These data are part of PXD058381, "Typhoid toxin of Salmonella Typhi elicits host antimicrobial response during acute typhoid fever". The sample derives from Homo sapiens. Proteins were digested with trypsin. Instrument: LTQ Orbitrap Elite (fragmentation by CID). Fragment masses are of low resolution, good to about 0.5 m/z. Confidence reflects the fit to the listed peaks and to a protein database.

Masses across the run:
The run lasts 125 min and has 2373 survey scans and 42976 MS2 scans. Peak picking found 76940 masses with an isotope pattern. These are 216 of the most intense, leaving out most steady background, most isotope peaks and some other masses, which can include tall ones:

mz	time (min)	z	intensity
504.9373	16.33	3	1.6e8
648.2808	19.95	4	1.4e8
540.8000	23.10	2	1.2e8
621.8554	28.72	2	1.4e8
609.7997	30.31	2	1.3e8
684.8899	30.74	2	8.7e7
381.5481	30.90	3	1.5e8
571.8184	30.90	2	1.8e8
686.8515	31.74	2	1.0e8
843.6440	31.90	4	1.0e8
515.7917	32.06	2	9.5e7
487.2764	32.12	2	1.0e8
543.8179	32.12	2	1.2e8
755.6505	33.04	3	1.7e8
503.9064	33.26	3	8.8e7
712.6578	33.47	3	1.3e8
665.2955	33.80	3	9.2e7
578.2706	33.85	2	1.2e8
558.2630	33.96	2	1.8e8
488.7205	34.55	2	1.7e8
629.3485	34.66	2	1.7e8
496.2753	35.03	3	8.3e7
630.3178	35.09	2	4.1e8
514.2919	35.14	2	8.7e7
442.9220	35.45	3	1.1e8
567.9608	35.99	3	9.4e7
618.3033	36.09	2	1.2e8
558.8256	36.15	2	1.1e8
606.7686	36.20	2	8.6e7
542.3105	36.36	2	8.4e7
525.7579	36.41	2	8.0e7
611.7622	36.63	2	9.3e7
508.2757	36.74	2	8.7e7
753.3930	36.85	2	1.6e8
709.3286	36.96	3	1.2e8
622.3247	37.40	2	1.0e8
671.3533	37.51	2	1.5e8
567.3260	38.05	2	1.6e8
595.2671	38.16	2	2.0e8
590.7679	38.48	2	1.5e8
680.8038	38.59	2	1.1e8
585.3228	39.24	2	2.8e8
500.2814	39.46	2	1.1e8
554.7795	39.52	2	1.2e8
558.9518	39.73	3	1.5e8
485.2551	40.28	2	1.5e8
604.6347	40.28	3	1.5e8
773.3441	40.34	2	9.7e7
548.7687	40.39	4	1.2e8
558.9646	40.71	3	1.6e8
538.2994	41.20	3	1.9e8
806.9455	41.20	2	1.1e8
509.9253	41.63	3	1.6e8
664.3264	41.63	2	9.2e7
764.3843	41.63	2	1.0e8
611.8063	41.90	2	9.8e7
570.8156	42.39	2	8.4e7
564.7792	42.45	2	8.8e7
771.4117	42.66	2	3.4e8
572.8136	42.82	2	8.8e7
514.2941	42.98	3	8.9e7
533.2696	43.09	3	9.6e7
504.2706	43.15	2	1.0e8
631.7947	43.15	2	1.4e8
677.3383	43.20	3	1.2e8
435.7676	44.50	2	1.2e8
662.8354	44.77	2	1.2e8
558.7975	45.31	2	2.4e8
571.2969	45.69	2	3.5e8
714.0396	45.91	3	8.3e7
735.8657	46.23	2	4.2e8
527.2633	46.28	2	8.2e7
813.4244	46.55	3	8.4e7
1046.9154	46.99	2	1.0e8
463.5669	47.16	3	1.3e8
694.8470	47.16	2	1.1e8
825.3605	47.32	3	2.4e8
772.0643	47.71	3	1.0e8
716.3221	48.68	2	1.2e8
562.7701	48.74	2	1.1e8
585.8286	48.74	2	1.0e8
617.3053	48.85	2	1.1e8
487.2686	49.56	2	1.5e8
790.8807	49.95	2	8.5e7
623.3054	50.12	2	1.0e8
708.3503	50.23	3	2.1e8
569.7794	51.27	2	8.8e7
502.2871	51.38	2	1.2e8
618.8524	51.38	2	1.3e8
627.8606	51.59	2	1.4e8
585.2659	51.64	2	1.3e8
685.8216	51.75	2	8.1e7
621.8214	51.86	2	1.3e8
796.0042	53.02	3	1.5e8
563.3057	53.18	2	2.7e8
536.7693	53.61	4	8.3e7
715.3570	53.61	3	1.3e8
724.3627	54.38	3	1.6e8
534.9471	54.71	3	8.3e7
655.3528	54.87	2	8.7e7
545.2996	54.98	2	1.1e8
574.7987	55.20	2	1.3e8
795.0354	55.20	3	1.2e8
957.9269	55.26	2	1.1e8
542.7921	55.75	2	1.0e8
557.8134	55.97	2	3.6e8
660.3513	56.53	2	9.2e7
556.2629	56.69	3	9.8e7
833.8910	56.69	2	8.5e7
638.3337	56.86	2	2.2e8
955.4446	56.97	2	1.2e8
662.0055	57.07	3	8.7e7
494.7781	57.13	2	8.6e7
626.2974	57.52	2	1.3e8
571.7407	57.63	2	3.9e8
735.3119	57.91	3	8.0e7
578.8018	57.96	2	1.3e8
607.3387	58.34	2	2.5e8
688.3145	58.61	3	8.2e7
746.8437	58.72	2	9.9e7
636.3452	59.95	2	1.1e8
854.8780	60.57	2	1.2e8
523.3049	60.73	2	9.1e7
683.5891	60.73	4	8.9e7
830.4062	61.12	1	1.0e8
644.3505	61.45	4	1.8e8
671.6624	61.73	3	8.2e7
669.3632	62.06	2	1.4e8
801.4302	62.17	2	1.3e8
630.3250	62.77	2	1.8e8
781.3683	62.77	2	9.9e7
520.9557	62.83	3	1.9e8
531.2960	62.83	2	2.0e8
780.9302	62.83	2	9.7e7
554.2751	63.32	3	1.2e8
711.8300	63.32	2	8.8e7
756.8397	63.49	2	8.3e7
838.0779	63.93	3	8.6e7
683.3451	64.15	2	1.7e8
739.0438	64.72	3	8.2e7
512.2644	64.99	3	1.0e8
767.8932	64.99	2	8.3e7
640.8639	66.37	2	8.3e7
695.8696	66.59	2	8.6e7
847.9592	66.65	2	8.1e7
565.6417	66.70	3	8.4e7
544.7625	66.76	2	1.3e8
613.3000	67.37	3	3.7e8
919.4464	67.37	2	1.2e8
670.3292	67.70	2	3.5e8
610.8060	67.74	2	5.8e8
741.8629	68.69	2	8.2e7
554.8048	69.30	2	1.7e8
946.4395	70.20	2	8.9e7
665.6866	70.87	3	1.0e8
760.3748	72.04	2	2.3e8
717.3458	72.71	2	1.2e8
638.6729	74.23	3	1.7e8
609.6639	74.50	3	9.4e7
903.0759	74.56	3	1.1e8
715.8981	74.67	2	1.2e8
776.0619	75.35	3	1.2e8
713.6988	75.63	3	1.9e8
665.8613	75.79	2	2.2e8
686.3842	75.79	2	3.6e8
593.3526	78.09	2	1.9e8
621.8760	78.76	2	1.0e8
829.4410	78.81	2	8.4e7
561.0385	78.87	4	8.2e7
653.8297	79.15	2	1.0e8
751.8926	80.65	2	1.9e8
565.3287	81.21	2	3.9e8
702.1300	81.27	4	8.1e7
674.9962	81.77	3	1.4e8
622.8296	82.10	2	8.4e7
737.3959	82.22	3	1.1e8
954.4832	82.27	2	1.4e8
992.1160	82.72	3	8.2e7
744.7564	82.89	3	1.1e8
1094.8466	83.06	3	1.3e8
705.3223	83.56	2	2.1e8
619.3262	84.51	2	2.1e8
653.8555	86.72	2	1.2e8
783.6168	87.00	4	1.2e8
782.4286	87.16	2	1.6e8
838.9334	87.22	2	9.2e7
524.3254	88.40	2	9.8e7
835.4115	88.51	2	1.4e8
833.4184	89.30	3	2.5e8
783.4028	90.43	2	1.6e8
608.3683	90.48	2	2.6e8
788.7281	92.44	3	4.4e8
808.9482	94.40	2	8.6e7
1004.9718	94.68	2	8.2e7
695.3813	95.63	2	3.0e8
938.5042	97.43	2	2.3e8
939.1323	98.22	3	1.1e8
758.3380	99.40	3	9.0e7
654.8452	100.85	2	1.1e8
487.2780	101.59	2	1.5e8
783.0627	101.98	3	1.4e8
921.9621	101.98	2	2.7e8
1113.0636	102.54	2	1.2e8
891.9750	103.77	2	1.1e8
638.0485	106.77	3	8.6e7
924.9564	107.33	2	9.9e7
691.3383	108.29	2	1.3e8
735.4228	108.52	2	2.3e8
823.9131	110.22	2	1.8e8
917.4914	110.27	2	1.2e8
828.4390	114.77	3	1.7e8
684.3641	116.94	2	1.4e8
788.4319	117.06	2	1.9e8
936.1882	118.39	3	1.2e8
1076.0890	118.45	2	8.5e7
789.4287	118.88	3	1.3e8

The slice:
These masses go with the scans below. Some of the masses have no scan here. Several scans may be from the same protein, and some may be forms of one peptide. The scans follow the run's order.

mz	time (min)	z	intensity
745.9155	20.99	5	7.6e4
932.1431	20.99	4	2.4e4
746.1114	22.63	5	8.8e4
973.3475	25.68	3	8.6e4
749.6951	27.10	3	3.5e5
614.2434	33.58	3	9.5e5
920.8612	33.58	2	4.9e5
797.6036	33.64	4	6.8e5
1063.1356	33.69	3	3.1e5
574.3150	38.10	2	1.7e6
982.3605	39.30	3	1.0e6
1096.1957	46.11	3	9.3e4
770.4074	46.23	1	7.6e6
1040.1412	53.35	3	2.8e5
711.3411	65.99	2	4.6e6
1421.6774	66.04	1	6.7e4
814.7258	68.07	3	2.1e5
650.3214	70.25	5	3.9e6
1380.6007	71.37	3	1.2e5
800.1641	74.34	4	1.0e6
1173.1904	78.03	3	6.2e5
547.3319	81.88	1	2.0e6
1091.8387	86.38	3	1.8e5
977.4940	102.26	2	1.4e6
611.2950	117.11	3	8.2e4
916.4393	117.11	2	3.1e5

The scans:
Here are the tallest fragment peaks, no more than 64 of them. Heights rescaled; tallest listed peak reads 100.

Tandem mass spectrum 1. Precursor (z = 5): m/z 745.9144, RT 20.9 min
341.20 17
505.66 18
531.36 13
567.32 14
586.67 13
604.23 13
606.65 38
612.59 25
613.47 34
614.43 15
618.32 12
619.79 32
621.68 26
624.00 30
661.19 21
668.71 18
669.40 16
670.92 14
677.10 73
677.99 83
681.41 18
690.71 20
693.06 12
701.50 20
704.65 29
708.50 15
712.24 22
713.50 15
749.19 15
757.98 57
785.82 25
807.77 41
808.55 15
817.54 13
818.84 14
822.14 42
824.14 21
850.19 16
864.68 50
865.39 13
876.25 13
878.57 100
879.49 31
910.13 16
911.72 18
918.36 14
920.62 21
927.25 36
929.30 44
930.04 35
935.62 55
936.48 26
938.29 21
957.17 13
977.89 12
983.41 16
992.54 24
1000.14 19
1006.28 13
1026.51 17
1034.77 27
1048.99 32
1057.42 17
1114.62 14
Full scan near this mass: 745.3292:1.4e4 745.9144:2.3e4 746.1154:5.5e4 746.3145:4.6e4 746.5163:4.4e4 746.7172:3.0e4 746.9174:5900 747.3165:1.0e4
Top hit: NC[+57.0215]ETHKDDQLIC[+57.0215]VNENGGC[+57.0215]EQYC[+57.0215]SDHTGTKR [90%]
Source protein: Coagulation factor VII (F7, P08709)
Assigned peaks: 878.57 -> y15^2, 677.99 -> b11^2, 677.10 -> y11^2 or b17^3, 757.98 -> b12^2, 935.62 -> y16^2, 864.68 -> b14^2, 929.30 -> b15^2, 807.77 -> b13^2, 619.79 -> b15^3, 1000.14 -> y17^2, 681.41 -> y6-H2O, 1057.42 -> y18^2, 983.41 -> b8-NH3, 531.36 -> y9^2

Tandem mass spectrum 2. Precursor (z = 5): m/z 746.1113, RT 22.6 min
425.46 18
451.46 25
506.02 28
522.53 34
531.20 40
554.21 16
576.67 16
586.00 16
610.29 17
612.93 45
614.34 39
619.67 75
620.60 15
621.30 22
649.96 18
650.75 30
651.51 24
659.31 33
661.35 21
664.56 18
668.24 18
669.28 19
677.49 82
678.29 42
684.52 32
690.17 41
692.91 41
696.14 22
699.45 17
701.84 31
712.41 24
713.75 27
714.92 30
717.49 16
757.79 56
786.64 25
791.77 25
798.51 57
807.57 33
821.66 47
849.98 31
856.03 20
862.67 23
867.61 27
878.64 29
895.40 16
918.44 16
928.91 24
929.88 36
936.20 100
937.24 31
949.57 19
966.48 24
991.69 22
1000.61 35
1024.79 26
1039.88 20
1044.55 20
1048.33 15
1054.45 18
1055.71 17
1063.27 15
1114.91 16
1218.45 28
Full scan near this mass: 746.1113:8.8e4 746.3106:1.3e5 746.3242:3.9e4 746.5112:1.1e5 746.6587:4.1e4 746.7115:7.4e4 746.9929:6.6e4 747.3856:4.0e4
Compared with scan 1, the neutral mass is about 0.98 Da heavier. The peaks in common include that scan's b12^2, b13^2, b15^2, b15^3, y9^2, y15^2 and y17^2.
Top hit: NC[+57.0215]ETHKDDQLIC[+57.0215]VNEN[+0.9840]GGC[+57.0215]EQYC[+57.0215]SDHTGTKR [90%] or NC[+57.0215]ETHKDDQLIC[+57.0215]VNENGGC[+57.0215]EQ[+0.9840]YC[+57.0215]SDHTGTKR [5%]
Source protein: Coagulation factor VII (F7, P08709)
Assigned peaks for the first candidate: 936.20 -> y16^2, 619.67 -> b15^3, 757.79 -> b12^2, 612.93 -> y10^2, 531.20 -> y9^2, 1000.61 -> y17^2, 807.57 -> b13^2, 849.98 -> y14^2, 878.64 -> y15^2, 451.46 -> y8^2, 928.91 -> b15^2, 696.14 -> b18^3, 621.30 -> b10^2, 1044.55 -> y9-NH3, 699.45 -> y6

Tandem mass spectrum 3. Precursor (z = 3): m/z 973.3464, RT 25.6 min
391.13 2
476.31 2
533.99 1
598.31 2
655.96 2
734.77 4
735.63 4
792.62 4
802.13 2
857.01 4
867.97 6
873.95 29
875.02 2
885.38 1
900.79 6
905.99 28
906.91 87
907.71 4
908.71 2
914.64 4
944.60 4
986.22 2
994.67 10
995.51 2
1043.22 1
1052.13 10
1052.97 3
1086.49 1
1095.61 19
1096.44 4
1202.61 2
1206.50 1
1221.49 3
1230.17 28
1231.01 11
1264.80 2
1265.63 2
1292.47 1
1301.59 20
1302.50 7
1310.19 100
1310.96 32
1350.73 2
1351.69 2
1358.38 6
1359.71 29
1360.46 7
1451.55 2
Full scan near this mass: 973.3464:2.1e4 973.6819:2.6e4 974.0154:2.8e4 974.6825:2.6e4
Top hit: SLVC[+57.0215]N[-17.0265]GDSDC[+57.0215]DEDSADEDRC[+57.0215]EDSER [70%]
Source protein: Complement component C7 (C7, P10643), if the peptide is right
Assigned peaks: 1310.19 -> y22^2, 906.91 -> y23^3, 873.95 -> y22^3, 1359.71 -> y23^2, 1230.17 -> y21^2, 1095.61 -> y18^2, 1052.13 -> y17^2, 994.67 -> y16^2, 914.64 -> y15^2, 944.60 -> y24^3, 734.77 -> y12^2, 857.01 -> y14^2, 792.62 -> y13^2, 1264.80 -> b22^2, 598.31 -> y9^2

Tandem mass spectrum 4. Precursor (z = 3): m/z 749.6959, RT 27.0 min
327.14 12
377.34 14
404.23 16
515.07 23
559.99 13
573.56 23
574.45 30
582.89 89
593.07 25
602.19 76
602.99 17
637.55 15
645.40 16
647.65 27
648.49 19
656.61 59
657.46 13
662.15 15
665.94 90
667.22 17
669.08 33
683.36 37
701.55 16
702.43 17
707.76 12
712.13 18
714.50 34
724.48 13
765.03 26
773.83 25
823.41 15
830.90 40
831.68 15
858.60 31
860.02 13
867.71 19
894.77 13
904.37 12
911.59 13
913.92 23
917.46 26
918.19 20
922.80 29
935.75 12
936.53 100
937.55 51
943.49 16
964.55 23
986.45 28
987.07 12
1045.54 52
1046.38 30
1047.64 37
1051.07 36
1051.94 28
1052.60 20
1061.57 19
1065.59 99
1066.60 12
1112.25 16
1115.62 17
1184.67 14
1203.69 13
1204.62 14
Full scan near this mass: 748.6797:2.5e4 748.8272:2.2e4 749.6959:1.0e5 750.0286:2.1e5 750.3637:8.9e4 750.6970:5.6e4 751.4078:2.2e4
Top hit: C[+39.9949]TTNKLSEKHEGSFIQGAEK [85%]
Source protein: Complement component C6 (C6, P13671)
Assigned peaks: 936.53 -> y9, 1065.59 -> y10, 665.94 -> y12^2, 582.89 -> b10-H2O^2, 602.19 -> y11^2, 656.61 -> b11^2, 1045.54 -> b9, 937.55 -> y9 M+1, 830.90 -> y15^2, 683.36 -> b6-H2O, 1051.07 -> b19^2, 858.60 -> b15^2, 1046.38 -> b9 M+1, 922.80 -> b16^2, 986.45 -> b18^2, 917.46 -> b8, 773.83 -> y14^2, 1052.60 -> y19^2, 404.23 -> y4, 645.40 -> y6, 894.77 -> y16^2, 1066.60 -> y10 M+1

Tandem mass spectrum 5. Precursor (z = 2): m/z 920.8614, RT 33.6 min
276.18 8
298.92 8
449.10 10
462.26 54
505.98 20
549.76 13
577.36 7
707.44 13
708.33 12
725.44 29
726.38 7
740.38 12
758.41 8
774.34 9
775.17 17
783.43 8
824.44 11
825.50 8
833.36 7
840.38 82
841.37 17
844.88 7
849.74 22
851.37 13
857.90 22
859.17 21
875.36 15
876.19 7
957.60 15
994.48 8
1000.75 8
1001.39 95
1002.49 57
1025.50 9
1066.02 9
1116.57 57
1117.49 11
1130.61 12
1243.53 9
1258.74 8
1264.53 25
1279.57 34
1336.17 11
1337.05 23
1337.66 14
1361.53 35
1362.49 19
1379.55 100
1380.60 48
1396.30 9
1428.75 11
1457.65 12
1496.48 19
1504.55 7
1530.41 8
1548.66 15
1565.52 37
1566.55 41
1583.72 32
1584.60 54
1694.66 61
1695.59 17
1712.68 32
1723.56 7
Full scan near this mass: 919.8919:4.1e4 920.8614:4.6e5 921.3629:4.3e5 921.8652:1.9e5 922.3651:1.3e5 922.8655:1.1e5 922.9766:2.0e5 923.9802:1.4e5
Top hit: KESC[+57.0215]GYDTC[+57.0215]YDWEK [98%]
Source protein: Complement component C6 (C6, P13671)
Assigned peaks: 1379.55 -> b11, 1001.39 -> y7, 840.38 -> b7, 1694.66 -> b13, 1002.49 -> y7 M+1, 1116.57 -> y8, 462.26 -> y3, 1380.60 -> b11 M+1, 1565.52 -> b12, 1361.53 -> b11-H2O, 1279.57 -> y9, 1583.72 -> y12, 1712.68 -> y13, 725.44 -> b6, 1264.53 -> b10, 1496.48 -> y11, 1695.59 -> b13 M+1, 841.37 -> b7 M+1, 1548.66 -> b12-NH3, 707.44 -> b6-H2O, 549.76 -> y8-H2O^2, 740.38 -> y5, 1117.49 -> y8 M+1, 276.18 -> y2, 726.38 -> b6 M+1, 577.36 -> y4

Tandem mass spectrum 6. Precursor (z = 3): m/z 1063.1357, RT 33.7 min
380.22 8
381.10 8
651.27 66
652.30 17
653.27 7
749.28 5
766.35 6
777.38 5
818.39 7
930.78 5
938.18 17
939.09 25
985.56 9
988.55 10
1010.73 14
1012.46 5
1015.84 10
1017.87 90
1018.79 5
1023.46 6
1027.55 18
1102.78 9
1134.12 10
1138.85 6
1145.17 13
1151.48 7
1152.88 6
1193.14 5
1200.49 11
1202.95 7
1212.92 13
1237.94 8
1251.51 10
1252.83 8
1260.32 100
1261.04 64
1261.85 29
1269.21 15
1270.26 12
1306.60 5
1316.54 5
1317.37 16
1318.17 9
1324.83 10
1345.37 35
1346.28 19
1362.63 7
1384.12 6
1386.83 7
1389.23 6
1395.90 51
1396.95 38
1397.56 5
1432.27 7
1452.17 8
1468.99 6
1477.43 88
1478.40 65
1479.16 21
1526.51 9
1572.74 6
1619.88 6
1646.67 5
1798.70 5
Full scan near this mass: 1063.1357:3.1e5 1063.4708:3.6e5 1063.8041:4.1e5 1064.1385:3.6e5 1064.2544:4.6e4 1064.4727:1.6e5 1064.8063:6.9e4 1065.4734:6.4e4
Top hit: HPYTGPSC[+57.0215]SQVVPVC[+57.0215]RPNPC[+57.0215]QN[+0.9840]GATC[+57.0215]SR [90%]
Source protein: Factor VII-activating protease (HABP2, Q14520)
Assigned peaks: 1260.32 -> b22-H2O^2, 1017.87 -> y27^3, 1477.43 -> y26^2, 651.27 -> y6, 1395.90 -> y25^2, 1345.37 -> y24^2, 652.30 -> y6 M+1, 938.18 -> y16^2, 1269.21 -> b22^2, 380.22 -> b3-H2O, 1362.63 -> y12, 1151.48 -> y10, 1386.83 -> y25-H2O^2, 766.35 -> y7, 930.78 -> y25^3, 1316.54 -> y23^2, 749.28 -> y7-NH3

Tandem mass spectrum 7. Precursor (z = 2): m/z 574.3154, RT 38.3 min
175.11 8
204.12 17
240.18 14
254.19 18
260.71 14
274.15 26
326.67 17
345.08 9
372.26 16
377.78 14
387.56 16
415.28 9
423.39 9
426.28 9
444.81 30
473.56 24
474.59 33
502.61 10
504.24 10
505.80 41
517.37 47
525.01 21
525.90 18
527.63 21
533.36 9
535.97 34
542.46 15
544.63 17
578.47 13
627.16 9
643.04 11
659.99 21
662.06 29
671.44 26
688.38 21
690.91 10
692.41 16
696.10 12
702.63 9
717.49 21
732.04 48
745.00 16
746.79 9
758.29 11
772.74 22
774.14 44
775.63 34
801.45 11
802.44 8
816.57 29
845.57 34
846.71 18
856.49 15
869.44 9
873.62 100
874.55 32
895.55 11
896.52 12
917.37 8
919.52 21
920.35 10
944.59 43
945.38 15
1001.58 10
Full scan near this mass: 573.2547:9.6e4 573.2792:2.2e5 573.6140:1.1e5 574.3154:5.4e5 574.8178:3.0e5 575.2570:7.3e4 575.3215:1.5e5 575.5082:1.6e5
Top hit: [+27.9949]-FRVSAINGAGK [30%] or FRVS[+27.9949]AINGAGK [10%]
Source protein: Titin (TTN, Q8WZ42), if the peptide is right
Assigned peaks for the first candidate: 873.62 -> b8, 944.59 -> b9, 874.55 -> b8 M+1, 816.57 -> y9 or b7, 717.49 -> y8, 204.12 -> y2, 856.49 -> b8-NH3, 1001.58 -> b10, 702.63 -> b6

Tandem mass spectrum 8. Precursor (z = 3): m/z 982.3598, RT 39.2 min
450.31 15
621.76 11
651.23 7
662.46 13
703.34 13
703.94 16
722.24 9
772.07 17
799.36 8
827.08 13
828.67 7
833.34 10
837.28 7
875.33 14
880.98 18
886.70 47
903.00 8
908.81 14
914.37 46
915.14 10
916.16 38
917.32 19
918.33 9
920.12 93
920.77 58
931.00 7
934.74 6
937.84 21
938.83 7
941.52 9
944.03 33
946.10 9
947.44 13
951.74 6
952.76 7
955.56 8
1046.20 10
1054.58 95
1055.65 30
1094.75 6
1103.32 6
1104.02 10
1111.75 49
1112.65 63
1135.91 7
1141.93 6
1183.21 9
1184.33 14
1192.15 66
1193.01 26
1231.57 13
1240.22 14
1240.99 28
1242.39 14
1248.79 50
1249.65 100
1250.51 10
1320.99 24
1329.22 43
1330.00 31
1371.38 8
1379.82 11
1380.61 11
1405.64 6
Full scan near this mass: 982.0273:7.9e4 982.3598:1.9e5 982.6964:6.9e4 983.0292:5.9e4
Top hit: DATC[+57.0215]NC[+57.0215]DYNC[+57.0215]QHYMEC[+57.0215]C[+57.0215]PDFKR as its M+1 isotope [85%]
Source protein: Proteoglycan 4 (PRG4, Q92954)
Assigned peaks: 1054.58 -> y15^2, 920.12 -> y20^3, 1192.15 -> y17^2, 1248.79 -> y18^2, 1111.75 -> y16^2 or y8, 886.70 -> y19^3, 1329.22 -> y19^2, 916.16 -> y13^2, 944.03 -> y21^3, 772.07 -> y11^2, 450.31 -> y3, 1242.39 -> y9, 703.34 -> y10^2 or y15^3, 662.46 -> y5, 1379.82 -> y20^2, 621.76 -> y9^2, 833.34 -> y18^3, 722.24 -> b6, 837.28 -> b7, 1405.64 -> y10, 1141.93 -> b17^2

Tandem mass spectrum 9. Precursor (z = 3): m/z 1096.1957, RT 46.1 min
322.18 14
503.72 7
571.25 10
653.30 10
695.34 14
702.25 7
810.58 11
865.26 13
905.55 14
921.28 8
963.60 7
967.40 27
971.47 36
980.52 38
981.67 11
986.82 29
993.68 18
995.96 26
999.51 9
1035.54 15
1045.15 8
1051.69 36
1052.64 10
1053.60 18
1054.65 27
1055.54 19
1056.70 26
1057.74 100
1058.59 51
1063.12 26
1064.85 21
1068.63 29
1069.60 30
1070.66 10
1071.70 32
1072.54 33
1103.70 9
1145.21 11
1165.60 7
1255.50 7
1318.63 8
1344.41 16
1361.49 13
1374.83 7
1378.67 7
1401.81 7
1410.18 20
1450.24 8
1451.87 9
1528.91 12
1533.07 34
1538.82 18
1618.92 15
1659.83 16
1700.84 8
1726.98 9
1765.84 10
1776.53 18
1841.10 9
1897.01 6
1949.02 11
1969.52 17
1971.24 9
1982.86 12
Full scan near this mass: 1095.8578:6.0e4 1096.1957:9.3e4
Top hit: no reliable match

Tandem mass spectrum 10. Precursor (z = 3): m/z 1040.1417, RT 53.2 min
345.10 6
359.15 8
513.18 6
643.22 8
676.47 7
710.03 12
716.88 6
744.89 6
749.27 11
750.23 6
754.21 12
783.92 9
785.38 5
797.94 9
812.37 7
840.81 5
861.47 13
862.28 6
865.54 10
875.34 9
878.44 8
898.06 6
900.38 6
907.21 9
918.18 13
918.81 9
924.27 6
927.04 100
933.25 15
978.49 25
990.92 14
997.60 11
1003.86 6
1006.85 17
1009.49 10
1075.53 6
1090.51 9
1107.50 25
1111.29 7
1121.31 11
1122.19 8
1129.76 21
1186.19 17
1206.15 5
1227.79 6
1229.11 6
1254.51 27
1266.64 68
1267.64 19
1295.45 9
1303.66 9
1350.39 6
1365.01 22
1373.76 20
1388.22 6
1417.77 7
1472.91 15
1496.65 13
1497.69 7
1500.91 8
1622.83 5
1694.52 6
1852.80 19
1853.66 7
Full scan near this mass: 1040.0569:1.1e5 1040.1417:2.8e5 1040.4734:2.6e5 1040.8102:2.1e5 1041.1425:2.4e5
Top hit: RSVAVYGQYGGQPC[+57.0215]VGNAFETQSC[+57.0215]EPTR [99%]
Source protein: Complement component C7 (C7, P10643)
Assigned peaks: 927.04 -> y16^2, 1266.64 -> b12, 1254.51 -> y10, 1107.50 -> y9, 978.49 -> y8, 1129.76 -> y20^2, 1373.76 -> b25^2, 1267.64 -> b12 M+1, 1852.80 -> y16, 1006.85 -> b19^2, 1472.91 -> b27^2 or y27-H2O^2, 933.25 -> b18^2, 990.92 -> y17^2, 861.47 -> b8, 1496.65 -> y13, 997.60 -> b19-H2O^2, 749.27 -> y6, 1090.51 -> y9-NH3, 1303.66 -> y23^2, 878.44 -> y15^2, 676.47 -> b6, 812.37 -> b15^2, 1497.69 -> y13 M+1, 1853.66 -> y16 M+1, 862.28 -> b8 M+1, 1229.11 -> b23^2, 750.23 -> y6 M+1, 1622.83 -> b15

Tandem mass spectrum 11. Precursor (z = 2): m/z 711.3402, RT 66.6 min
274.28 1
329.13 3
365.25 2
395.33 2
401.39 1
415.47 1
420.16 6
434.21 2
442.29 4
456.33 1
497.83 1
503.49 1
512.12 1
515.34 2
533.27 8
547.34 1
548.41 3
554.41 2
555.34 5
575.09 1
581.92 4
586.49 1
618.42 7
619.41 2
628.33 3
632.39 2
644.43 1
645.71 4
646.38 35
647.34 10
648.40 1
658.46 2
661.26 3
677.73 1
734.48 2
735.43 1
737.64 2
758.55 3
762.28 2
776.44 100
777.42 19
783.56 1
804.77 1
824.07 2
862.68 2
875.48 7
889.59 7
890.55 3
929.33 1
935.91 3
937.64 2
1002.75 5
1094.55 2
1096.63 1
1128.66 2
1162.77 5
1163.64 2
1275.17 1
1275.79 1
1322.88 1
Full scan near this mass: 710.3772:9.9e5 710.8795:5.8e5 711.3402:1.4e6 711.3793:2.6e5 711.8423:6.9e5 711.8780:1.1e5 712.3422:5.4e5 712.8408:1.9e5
Top hit: C[+57.0215]VC[+57.0215]LLPPQC[+57.0215]FK [99%]
Source protein: Complement component C6 (C6, P13671)
Assigned peaks: 776.44 -> y6, 646.38 -> b5, 777.42 -> y6 M+1, 647.34 -> b5 M+1, 533.27 -> b4, 618.42 -> a5, 889.59 -> y7, 420.16 -> b3, 1002.75 -> y8, 1162.77 -> y9, 581.92 -> y9^2, 758.55 -> y6-H2O, 628.33 -> b5-H2O, 890.55 -> y7 M+1, 1128.66 -> b9, 1163.64 -> y9 M+1

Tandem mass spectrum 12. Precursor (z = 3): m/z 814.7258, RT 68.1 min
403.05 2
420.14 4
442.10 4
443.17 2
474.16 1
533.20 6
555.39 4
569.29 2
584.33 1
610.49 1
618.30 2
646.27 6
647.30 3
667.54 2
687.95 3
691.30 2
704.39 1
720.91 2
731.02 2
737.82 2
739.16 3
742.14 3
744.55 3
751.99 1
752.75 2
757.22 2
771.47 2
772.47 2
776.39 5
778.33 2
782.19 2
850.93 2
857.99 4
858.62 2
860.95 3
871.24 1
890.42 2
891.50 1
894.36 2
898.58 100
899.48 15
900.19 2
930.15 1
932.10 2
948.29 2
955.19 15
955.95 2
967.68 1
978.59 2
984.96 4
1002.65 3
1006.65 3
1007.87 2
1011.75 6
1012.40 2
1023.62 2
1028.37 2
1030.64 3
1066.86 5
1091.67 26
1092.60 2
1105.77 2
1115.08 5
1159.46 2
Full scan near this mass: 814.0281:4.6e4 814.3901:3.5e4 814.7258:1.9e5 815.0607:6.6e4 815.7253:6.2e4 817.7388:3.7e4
Top hit: C[+57.0215]VC[+57.0215]LLPPQC[+57.0215]FKGGNQLYC[+57.0215]VK as its M+1 isotope [90%]
Source protein: Complement component C6 (C6, P13671)
Assigned peaks: 898.58 -> y15^2, 1091.67 -> y18^2, 955.19 -> y16^2, 533.20 -> b4, 1011.75 -> y17^2, 646.27 -> b5, 420.14 -> b3, 647.30 -> b5 M+1

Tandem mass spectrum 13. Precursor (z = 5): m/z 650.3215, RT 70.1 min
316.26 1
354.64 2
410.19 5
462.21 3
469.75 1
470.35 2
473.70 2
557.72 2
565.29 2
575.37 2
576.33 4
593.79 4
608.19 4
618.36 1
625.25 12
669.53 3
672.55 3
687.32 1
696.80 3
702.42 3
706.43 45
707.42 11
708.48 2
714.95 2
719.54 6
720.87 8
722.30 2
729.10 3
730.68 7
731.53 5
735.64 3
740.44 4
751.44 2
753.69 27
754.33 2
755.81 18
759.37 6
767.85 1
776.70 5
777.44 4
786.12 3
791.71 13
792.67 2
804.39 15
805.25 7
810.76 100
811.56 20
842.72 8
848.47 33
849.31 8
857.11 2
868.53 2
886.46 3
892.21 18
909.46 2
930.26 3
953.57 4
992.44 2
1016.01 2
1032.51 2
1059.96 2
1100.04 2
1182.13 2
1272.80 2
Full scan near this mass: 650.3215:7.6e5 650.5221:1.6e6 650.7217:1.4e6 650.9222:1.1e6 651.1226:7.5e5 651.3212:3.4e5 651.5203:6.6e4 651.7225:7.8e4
Top hit: SGMVSAYNLNRAFTWLGGSGGLPTNETTFAK [40%] or VLVDHFGYTKDDKHEQDMVNGIMLSVEK [30%]
Source protein: Arylsulfatase H (ARSH, Q5FYA8), if the peptide is right
Assigned peaks for the first candidate: 810.76 -> y7 or b8, 706.43 -> b13^2, 462.21 -> b5, 992.44 -> y19^2

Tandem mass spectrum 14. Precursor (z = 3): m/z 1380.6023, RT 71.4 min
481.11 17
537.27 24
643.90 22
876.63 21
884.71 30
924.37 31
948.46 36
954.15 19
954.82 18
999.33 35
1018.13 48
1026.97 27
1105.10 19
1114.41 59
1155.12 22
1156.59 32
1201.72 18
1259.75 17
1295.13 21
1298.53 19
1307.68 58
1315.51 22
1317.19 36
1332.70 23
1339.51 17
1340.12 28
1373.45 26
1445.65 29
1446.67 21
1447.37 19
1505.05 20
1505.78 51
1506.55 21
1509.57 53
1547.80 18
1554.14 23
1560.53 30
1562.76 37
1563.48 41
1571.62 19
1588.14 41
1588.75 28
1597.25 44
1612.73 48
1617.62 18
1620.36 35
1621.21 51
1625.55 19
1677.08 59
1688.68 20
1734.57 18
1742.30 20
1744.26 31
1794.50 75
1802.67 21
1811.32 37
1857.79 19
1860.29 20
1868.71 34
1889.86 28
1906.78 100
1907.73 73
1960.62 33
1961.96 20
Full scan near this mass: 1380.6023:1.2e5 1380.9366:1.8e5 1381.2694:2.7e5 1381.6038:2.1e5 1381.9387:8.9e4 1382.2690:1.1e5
Top hit: QLYDHMIDDSMIC[+57.0215]AGNLQKPGQDTC[+57.0215]QGDSGGPLTC[+57.0215]EK [90%]
Source protein: Factor VII-activating protease (HABP2, Q14520)
Assigned peaks: 1906.78 -> y18, 1907.73 -> y18 M+1, 1114.41 -> b9-NH3, 1677.08 -> y31^2, 1509.57 -> y14, 1018.13 -> y19^2, 1562.76 -> y29^2, 948.46 -> y9, 1620.36 -> y30^2, 1868.71 -> y34^2, 1445.65 -> b12-NH3, 1889.86 -> y18-NH3, 537.27 -> y4, 1802.67 -> b33^2, 1505.05 -> y28^2, 1742.30 -> y32^2, 1688.68 -> b31-NH3^2 or b31-H2O^2, 954.15 -> y18^2, 1734.57 -> y16-H2O, 1339.51 -> y25^2, 1259.75 -> y24^2

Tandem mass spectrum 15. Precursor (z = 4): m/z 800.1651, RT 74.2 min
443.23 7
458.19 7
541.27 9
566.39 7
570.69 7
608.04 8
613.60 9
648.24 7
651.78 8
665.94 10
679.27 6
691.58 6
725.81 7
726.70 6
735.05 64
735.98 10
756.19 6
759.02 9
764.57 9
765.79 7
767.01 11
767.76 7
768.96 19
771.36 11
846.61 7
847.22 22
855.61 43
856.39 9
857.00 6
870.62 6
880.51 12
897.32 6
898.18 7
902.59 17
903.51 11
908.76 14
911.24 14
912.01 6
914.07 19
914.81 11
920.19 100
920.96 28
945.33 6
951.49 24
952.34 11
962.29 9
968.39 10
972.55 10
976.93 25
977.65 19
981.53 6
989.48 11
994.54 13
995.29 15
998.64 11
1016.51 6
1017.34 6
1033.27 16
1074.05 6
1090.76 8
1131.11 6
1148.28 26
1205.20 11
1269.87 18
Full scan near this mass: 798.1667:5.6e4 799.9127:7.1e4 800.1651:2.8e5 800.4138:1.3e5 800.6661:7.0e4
Top hit: no peptide assigned

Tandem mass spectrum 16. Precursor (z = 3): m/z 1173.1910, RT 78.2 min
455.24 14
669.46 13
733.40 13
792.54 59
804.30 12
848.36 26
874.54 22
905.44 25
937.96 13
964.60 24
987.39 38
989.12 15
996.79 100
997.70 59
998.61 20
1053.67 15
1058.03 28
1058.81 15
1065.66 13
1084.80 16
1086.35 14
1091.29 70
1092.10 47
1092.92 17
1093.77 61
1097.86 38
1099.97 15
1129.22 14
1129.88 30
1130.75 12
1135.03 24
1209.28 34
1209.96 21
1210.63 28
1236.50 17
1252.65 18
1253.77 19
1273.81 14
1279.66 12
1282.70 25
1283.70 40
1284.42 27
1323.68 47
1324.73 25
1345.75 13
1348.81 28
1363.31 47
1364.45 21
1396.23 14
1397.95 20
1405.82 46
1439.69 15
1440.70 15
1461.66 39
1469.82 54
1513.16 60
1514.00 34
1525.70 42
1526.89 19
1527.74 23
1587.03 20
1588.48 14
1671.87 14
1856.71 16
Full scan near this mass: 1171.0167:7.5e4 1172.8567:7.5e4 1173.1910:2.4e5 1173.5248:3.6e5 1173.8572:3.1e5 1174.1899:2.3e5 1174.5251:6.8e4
Top hit: MDVFSQNMFC[+57.0215]AGHPSLKQ[+0.9840]DAC[+57.0215]QGDSGGVFAVR [50%] or MDVFSQNMFC[+57.0215]AGHPSLKQDAC[+57.0215]Q[+0.9840]GDSGGVFAVR [20%] or MDVFSQNMFC[+57.0215]AGHPSLKQDAC[+57.0215]QGDSGGVFAVR as its M+1 isotope [5%]
Source protein: Complement C1r subcomponent (C1R, P00736), if the peptide is right
Assigned peaks for the first candidate: 996.79 -> y19^2, 1091.29 -> y30^3, 1093.77 -> y21^2, 1513.16 -> y28^2, 792.54 -> y8, 1469.82 -> y27^2, 1323.68 -> y13, 1405.82 -> y26^2, 1525.70 -> b13, 1097.86 -> b19^2, 1209.28 -> y23^2, 1129.88 -> y22^2 or y31^3, 1348.81 -> y25^2, 848.36 -> y16^2, 1324.73 -> y13 M+1, 964.60 -> y10, 1587.03 -> y29^2 or b29^2, 1526.89 -> b13 M+1, 1252.65 -> y12, 1065.66 -> y20^2

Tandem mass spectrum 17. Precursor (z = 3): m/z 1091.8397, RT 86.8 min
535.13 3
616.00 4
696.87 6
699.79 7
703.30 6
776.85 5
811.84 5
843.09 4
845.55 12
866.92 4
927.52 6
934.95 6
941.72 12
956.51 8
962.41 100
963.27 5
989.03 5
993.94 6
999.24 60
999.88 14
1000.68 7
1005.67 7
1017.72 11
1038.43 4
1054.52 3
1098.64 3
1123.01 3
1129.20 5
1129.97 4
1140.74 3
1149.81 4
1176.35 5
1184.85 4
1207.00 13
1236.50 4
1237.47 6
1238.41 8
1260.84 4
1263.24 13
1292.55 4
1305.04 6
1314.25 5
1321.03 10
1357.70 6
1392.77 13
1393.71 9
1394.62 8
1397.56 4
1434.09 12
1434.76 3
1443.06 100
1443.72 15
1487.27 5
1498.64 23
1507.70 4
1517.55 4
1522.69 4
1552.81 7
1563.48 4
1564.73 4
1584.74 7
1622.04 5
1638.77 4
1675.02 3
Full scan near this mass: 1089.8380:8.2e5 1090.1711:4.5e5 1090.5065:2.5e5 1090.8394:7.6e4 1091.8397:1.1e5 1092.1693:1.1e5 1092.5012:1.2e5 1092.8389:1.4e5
Top hit: FLEPFDIDDHQQVHC[+57.0215]PYDQ[-17.0265]LQIYANGK [40%] or FLEPFDIDDHQQVHC[+57.0215]PYDQLQIYAN[-17.0265]GK [20%] or FLEPFDIDDHQQVHC[+57.0215]PYDQLQ[-17.0265]IYANGK [10%]
Source protein: Complement C1r subcomponent (C1R, P00736), if the peptide is right
Assigned peaks for the first candidate: 962.41 -> y24^3, 1443.06 -> y24^2 or b23^2, 999.24 -> y25-H2O^3, 1498.64 -> y25-NH3^2 or y25-H2O^2, 1207.00 -> y20^2, 1263.24 -> y21^2, 1392.77 -> y12, 941.72 -> b15^2, 845.55 -> y14^2, 1017.72 -> y9, 1321.03 -> y22^2, 1393.71 -> y12 M+1, 1552.81 -> y13, 1584.74 -> b13, 1357.70 -> b11, 1129.20 -> b18^2, 776.85 -> y13^2

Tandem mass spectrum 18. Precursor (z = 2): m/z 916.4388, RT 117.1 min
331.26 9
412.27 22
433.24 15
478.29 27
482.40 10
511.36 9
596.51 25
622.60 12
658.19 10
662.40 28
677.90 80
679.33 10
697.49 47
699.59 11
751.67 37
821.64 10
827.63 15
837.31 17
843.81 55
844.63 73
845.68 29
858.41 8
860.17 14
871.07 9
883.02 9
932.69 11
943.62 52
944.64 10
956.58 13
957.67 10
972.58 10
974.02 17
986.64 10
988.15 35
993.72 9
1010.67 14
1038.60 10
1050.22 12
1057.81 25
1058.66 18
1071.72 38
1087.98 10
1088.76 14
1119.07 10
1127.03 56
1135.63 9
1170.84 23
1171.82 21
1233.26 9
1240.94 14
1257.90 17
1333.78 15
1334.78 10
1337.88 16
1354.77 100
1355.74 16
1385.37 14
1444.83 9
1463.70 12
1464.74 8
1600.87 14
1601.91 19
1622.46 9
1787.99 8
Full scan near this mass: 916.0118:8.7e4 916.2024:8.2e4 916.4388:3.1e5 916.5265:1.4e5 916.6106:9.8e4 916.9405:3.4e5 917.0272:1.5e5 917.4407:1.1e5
Top hit: [+27.9949]-MGNFPWQVFTNIHGR [85%]
Source protein: Complement C1r subcomponent (C1R, P00736)
Assigned peaks: 1354.77 -> y11, 677.90 -> y11^2, 844.63 -> y7, 943.62 -> y8, 697.49 -> y6, 1071.72 -> y9, 751.67 -> y12^2, 845.68 -> y7 M+1, 478.29 -> b4, 596.51 -> y5, 837.31 -> y14^2, 1257.90 -> y10, 1355.74 -> y11 M+1, 1600.87 -> b13, 1463.70 -> b12, 482.40 -> y4, 944.64 -> y8 M+1, 331.26 -> b3, 1135.63 -> b9, 1464.74 -> b12 M+1

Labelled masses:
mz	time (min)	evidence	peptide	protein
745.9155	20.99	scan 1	NC[+57.0215]ETHKDDQLIC[+57.0215]VNENGGC[+57.0215]EQYC[+57.0215]SDHTGTKR	F7
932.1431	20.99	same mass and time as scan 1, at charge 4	NC[+57.0215]ETHKDDQLIC[+57.0215]VNENGGC[+57.0215]EQYC[+57.0215]SDHTGTKR	F7
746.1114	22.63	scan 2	NC[+57.0215]ETHKDDQLIC[+57.0215]VNEN[+0.9840]GGC[+57.0215]EQYC[+57.0215]SDHTGTKR (site uncertain)	F7
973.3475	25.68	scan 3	SLVC[+57.0215]N[-17.0265]GDSDC[+57.0215]DEDSADEDRC[+57.0215]EDSER (uncertain)	C7, if the peptide is right
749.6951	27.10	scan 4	C[+39.9949]TTNKLSEKHEGSFIQGAEK	C6
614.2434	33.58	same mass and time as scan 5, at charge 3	KESC[+57.0215]GYDTC[+57.0215]YDWEK	C6
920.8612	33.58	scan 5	KESC[+57.0215]GYDTC[+57.0215]YDWEK	C6
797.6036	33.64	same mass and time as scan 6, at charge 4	HPYTGPSC[+57.0215]SQVVPVC[+57.0215]RPNPC[+57.0215]QN[+0.9840]GATC[+57.0215]SR	HABP2
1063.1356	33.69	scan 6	HPYTGPSC[+57.0215]SQVVPVC[+57.0215]RPNPC[+57.0215]QN[+0.9840]GATC[+57.0215]SR	HABP2
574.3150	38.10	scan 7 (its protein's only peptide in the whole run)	[+27.9949]-FRVSAINGAGK (only a guess)	TTN, if the peptide is right (rests on one peptide)
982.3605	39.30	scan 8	DATC[+57.0215]NC[+57.0215]DYNC[+57.0215]QHYMEC[+57.0215]C[+57.0215]PDFKR as its M+1 isotope	PRG4
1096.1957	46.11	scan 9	unassigned	-
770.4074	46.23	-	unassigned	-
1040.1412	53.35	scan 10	RSVAVYGQYGGQPC[+57.0215]VGNAFETQSC[+57.0215]EPTR	C7
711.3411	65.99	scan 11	C[+57.0215]VC[+57.0215]LLPPQC[+57.0215]FK	C6
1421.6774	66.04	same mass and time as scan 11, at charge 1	C[+57.0215]VC[+57.0215]LLPPQC[+57.0215]FK	C6
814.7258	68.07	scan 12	C[+57.0215]VC[+57.0215]LLPPQC[+57.0215]FKGGNQLYC[+57.0215]VK as its M+1 isotope	C6
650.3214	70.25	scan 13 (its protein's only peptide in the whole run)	SGMVSAYNLNRAFTWLGGSGGLPTNETTFAK (only a guess)	ARSH, if the peptide is right (rests on one peptide)
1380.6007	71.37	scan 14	QLYDHMIDDSMIC[+57.0215]AGNLQKPGQDTC[+57.0215]QGDSGGPLTC[+57.0215]EK	HABP2
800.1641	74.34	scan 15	unassigned	-
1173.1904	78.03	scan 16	MDVFSQNMFC[+57.0215]AGHPSLKQ[+0.9840]DAC[+57.0215]QGDSGGVFAVR (uncertain)	C1R, if the peptide is right
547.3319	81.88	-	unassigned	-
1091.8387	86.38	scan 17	FLEPFDIDDHQQVHC[+57.0215]PYDQ[-17.0265]LQIYANGK (only a guess)	C1R, if the peptide is right
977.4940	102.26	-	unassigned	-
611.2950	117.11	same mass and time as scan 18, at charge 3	[+27.9949]-MGNFPWQVFTNIHGR	C1R
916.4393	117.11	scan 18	[+27.9949]-MGNFPWQVFTNIHGR	C1R

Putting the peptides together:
- Scans 4, 5, 11 and 12: 4 peptides of Complement component C6 (C6, P13671). These scans cover residues 420-439, 859-872 and 880-899 of its 934 residues.
- Scans 6 and 14: 2 peptides of Factor VII-activating protease (HABP2, Q14520). These scans cover residues 140-167 and 481-517 of its 560 residues.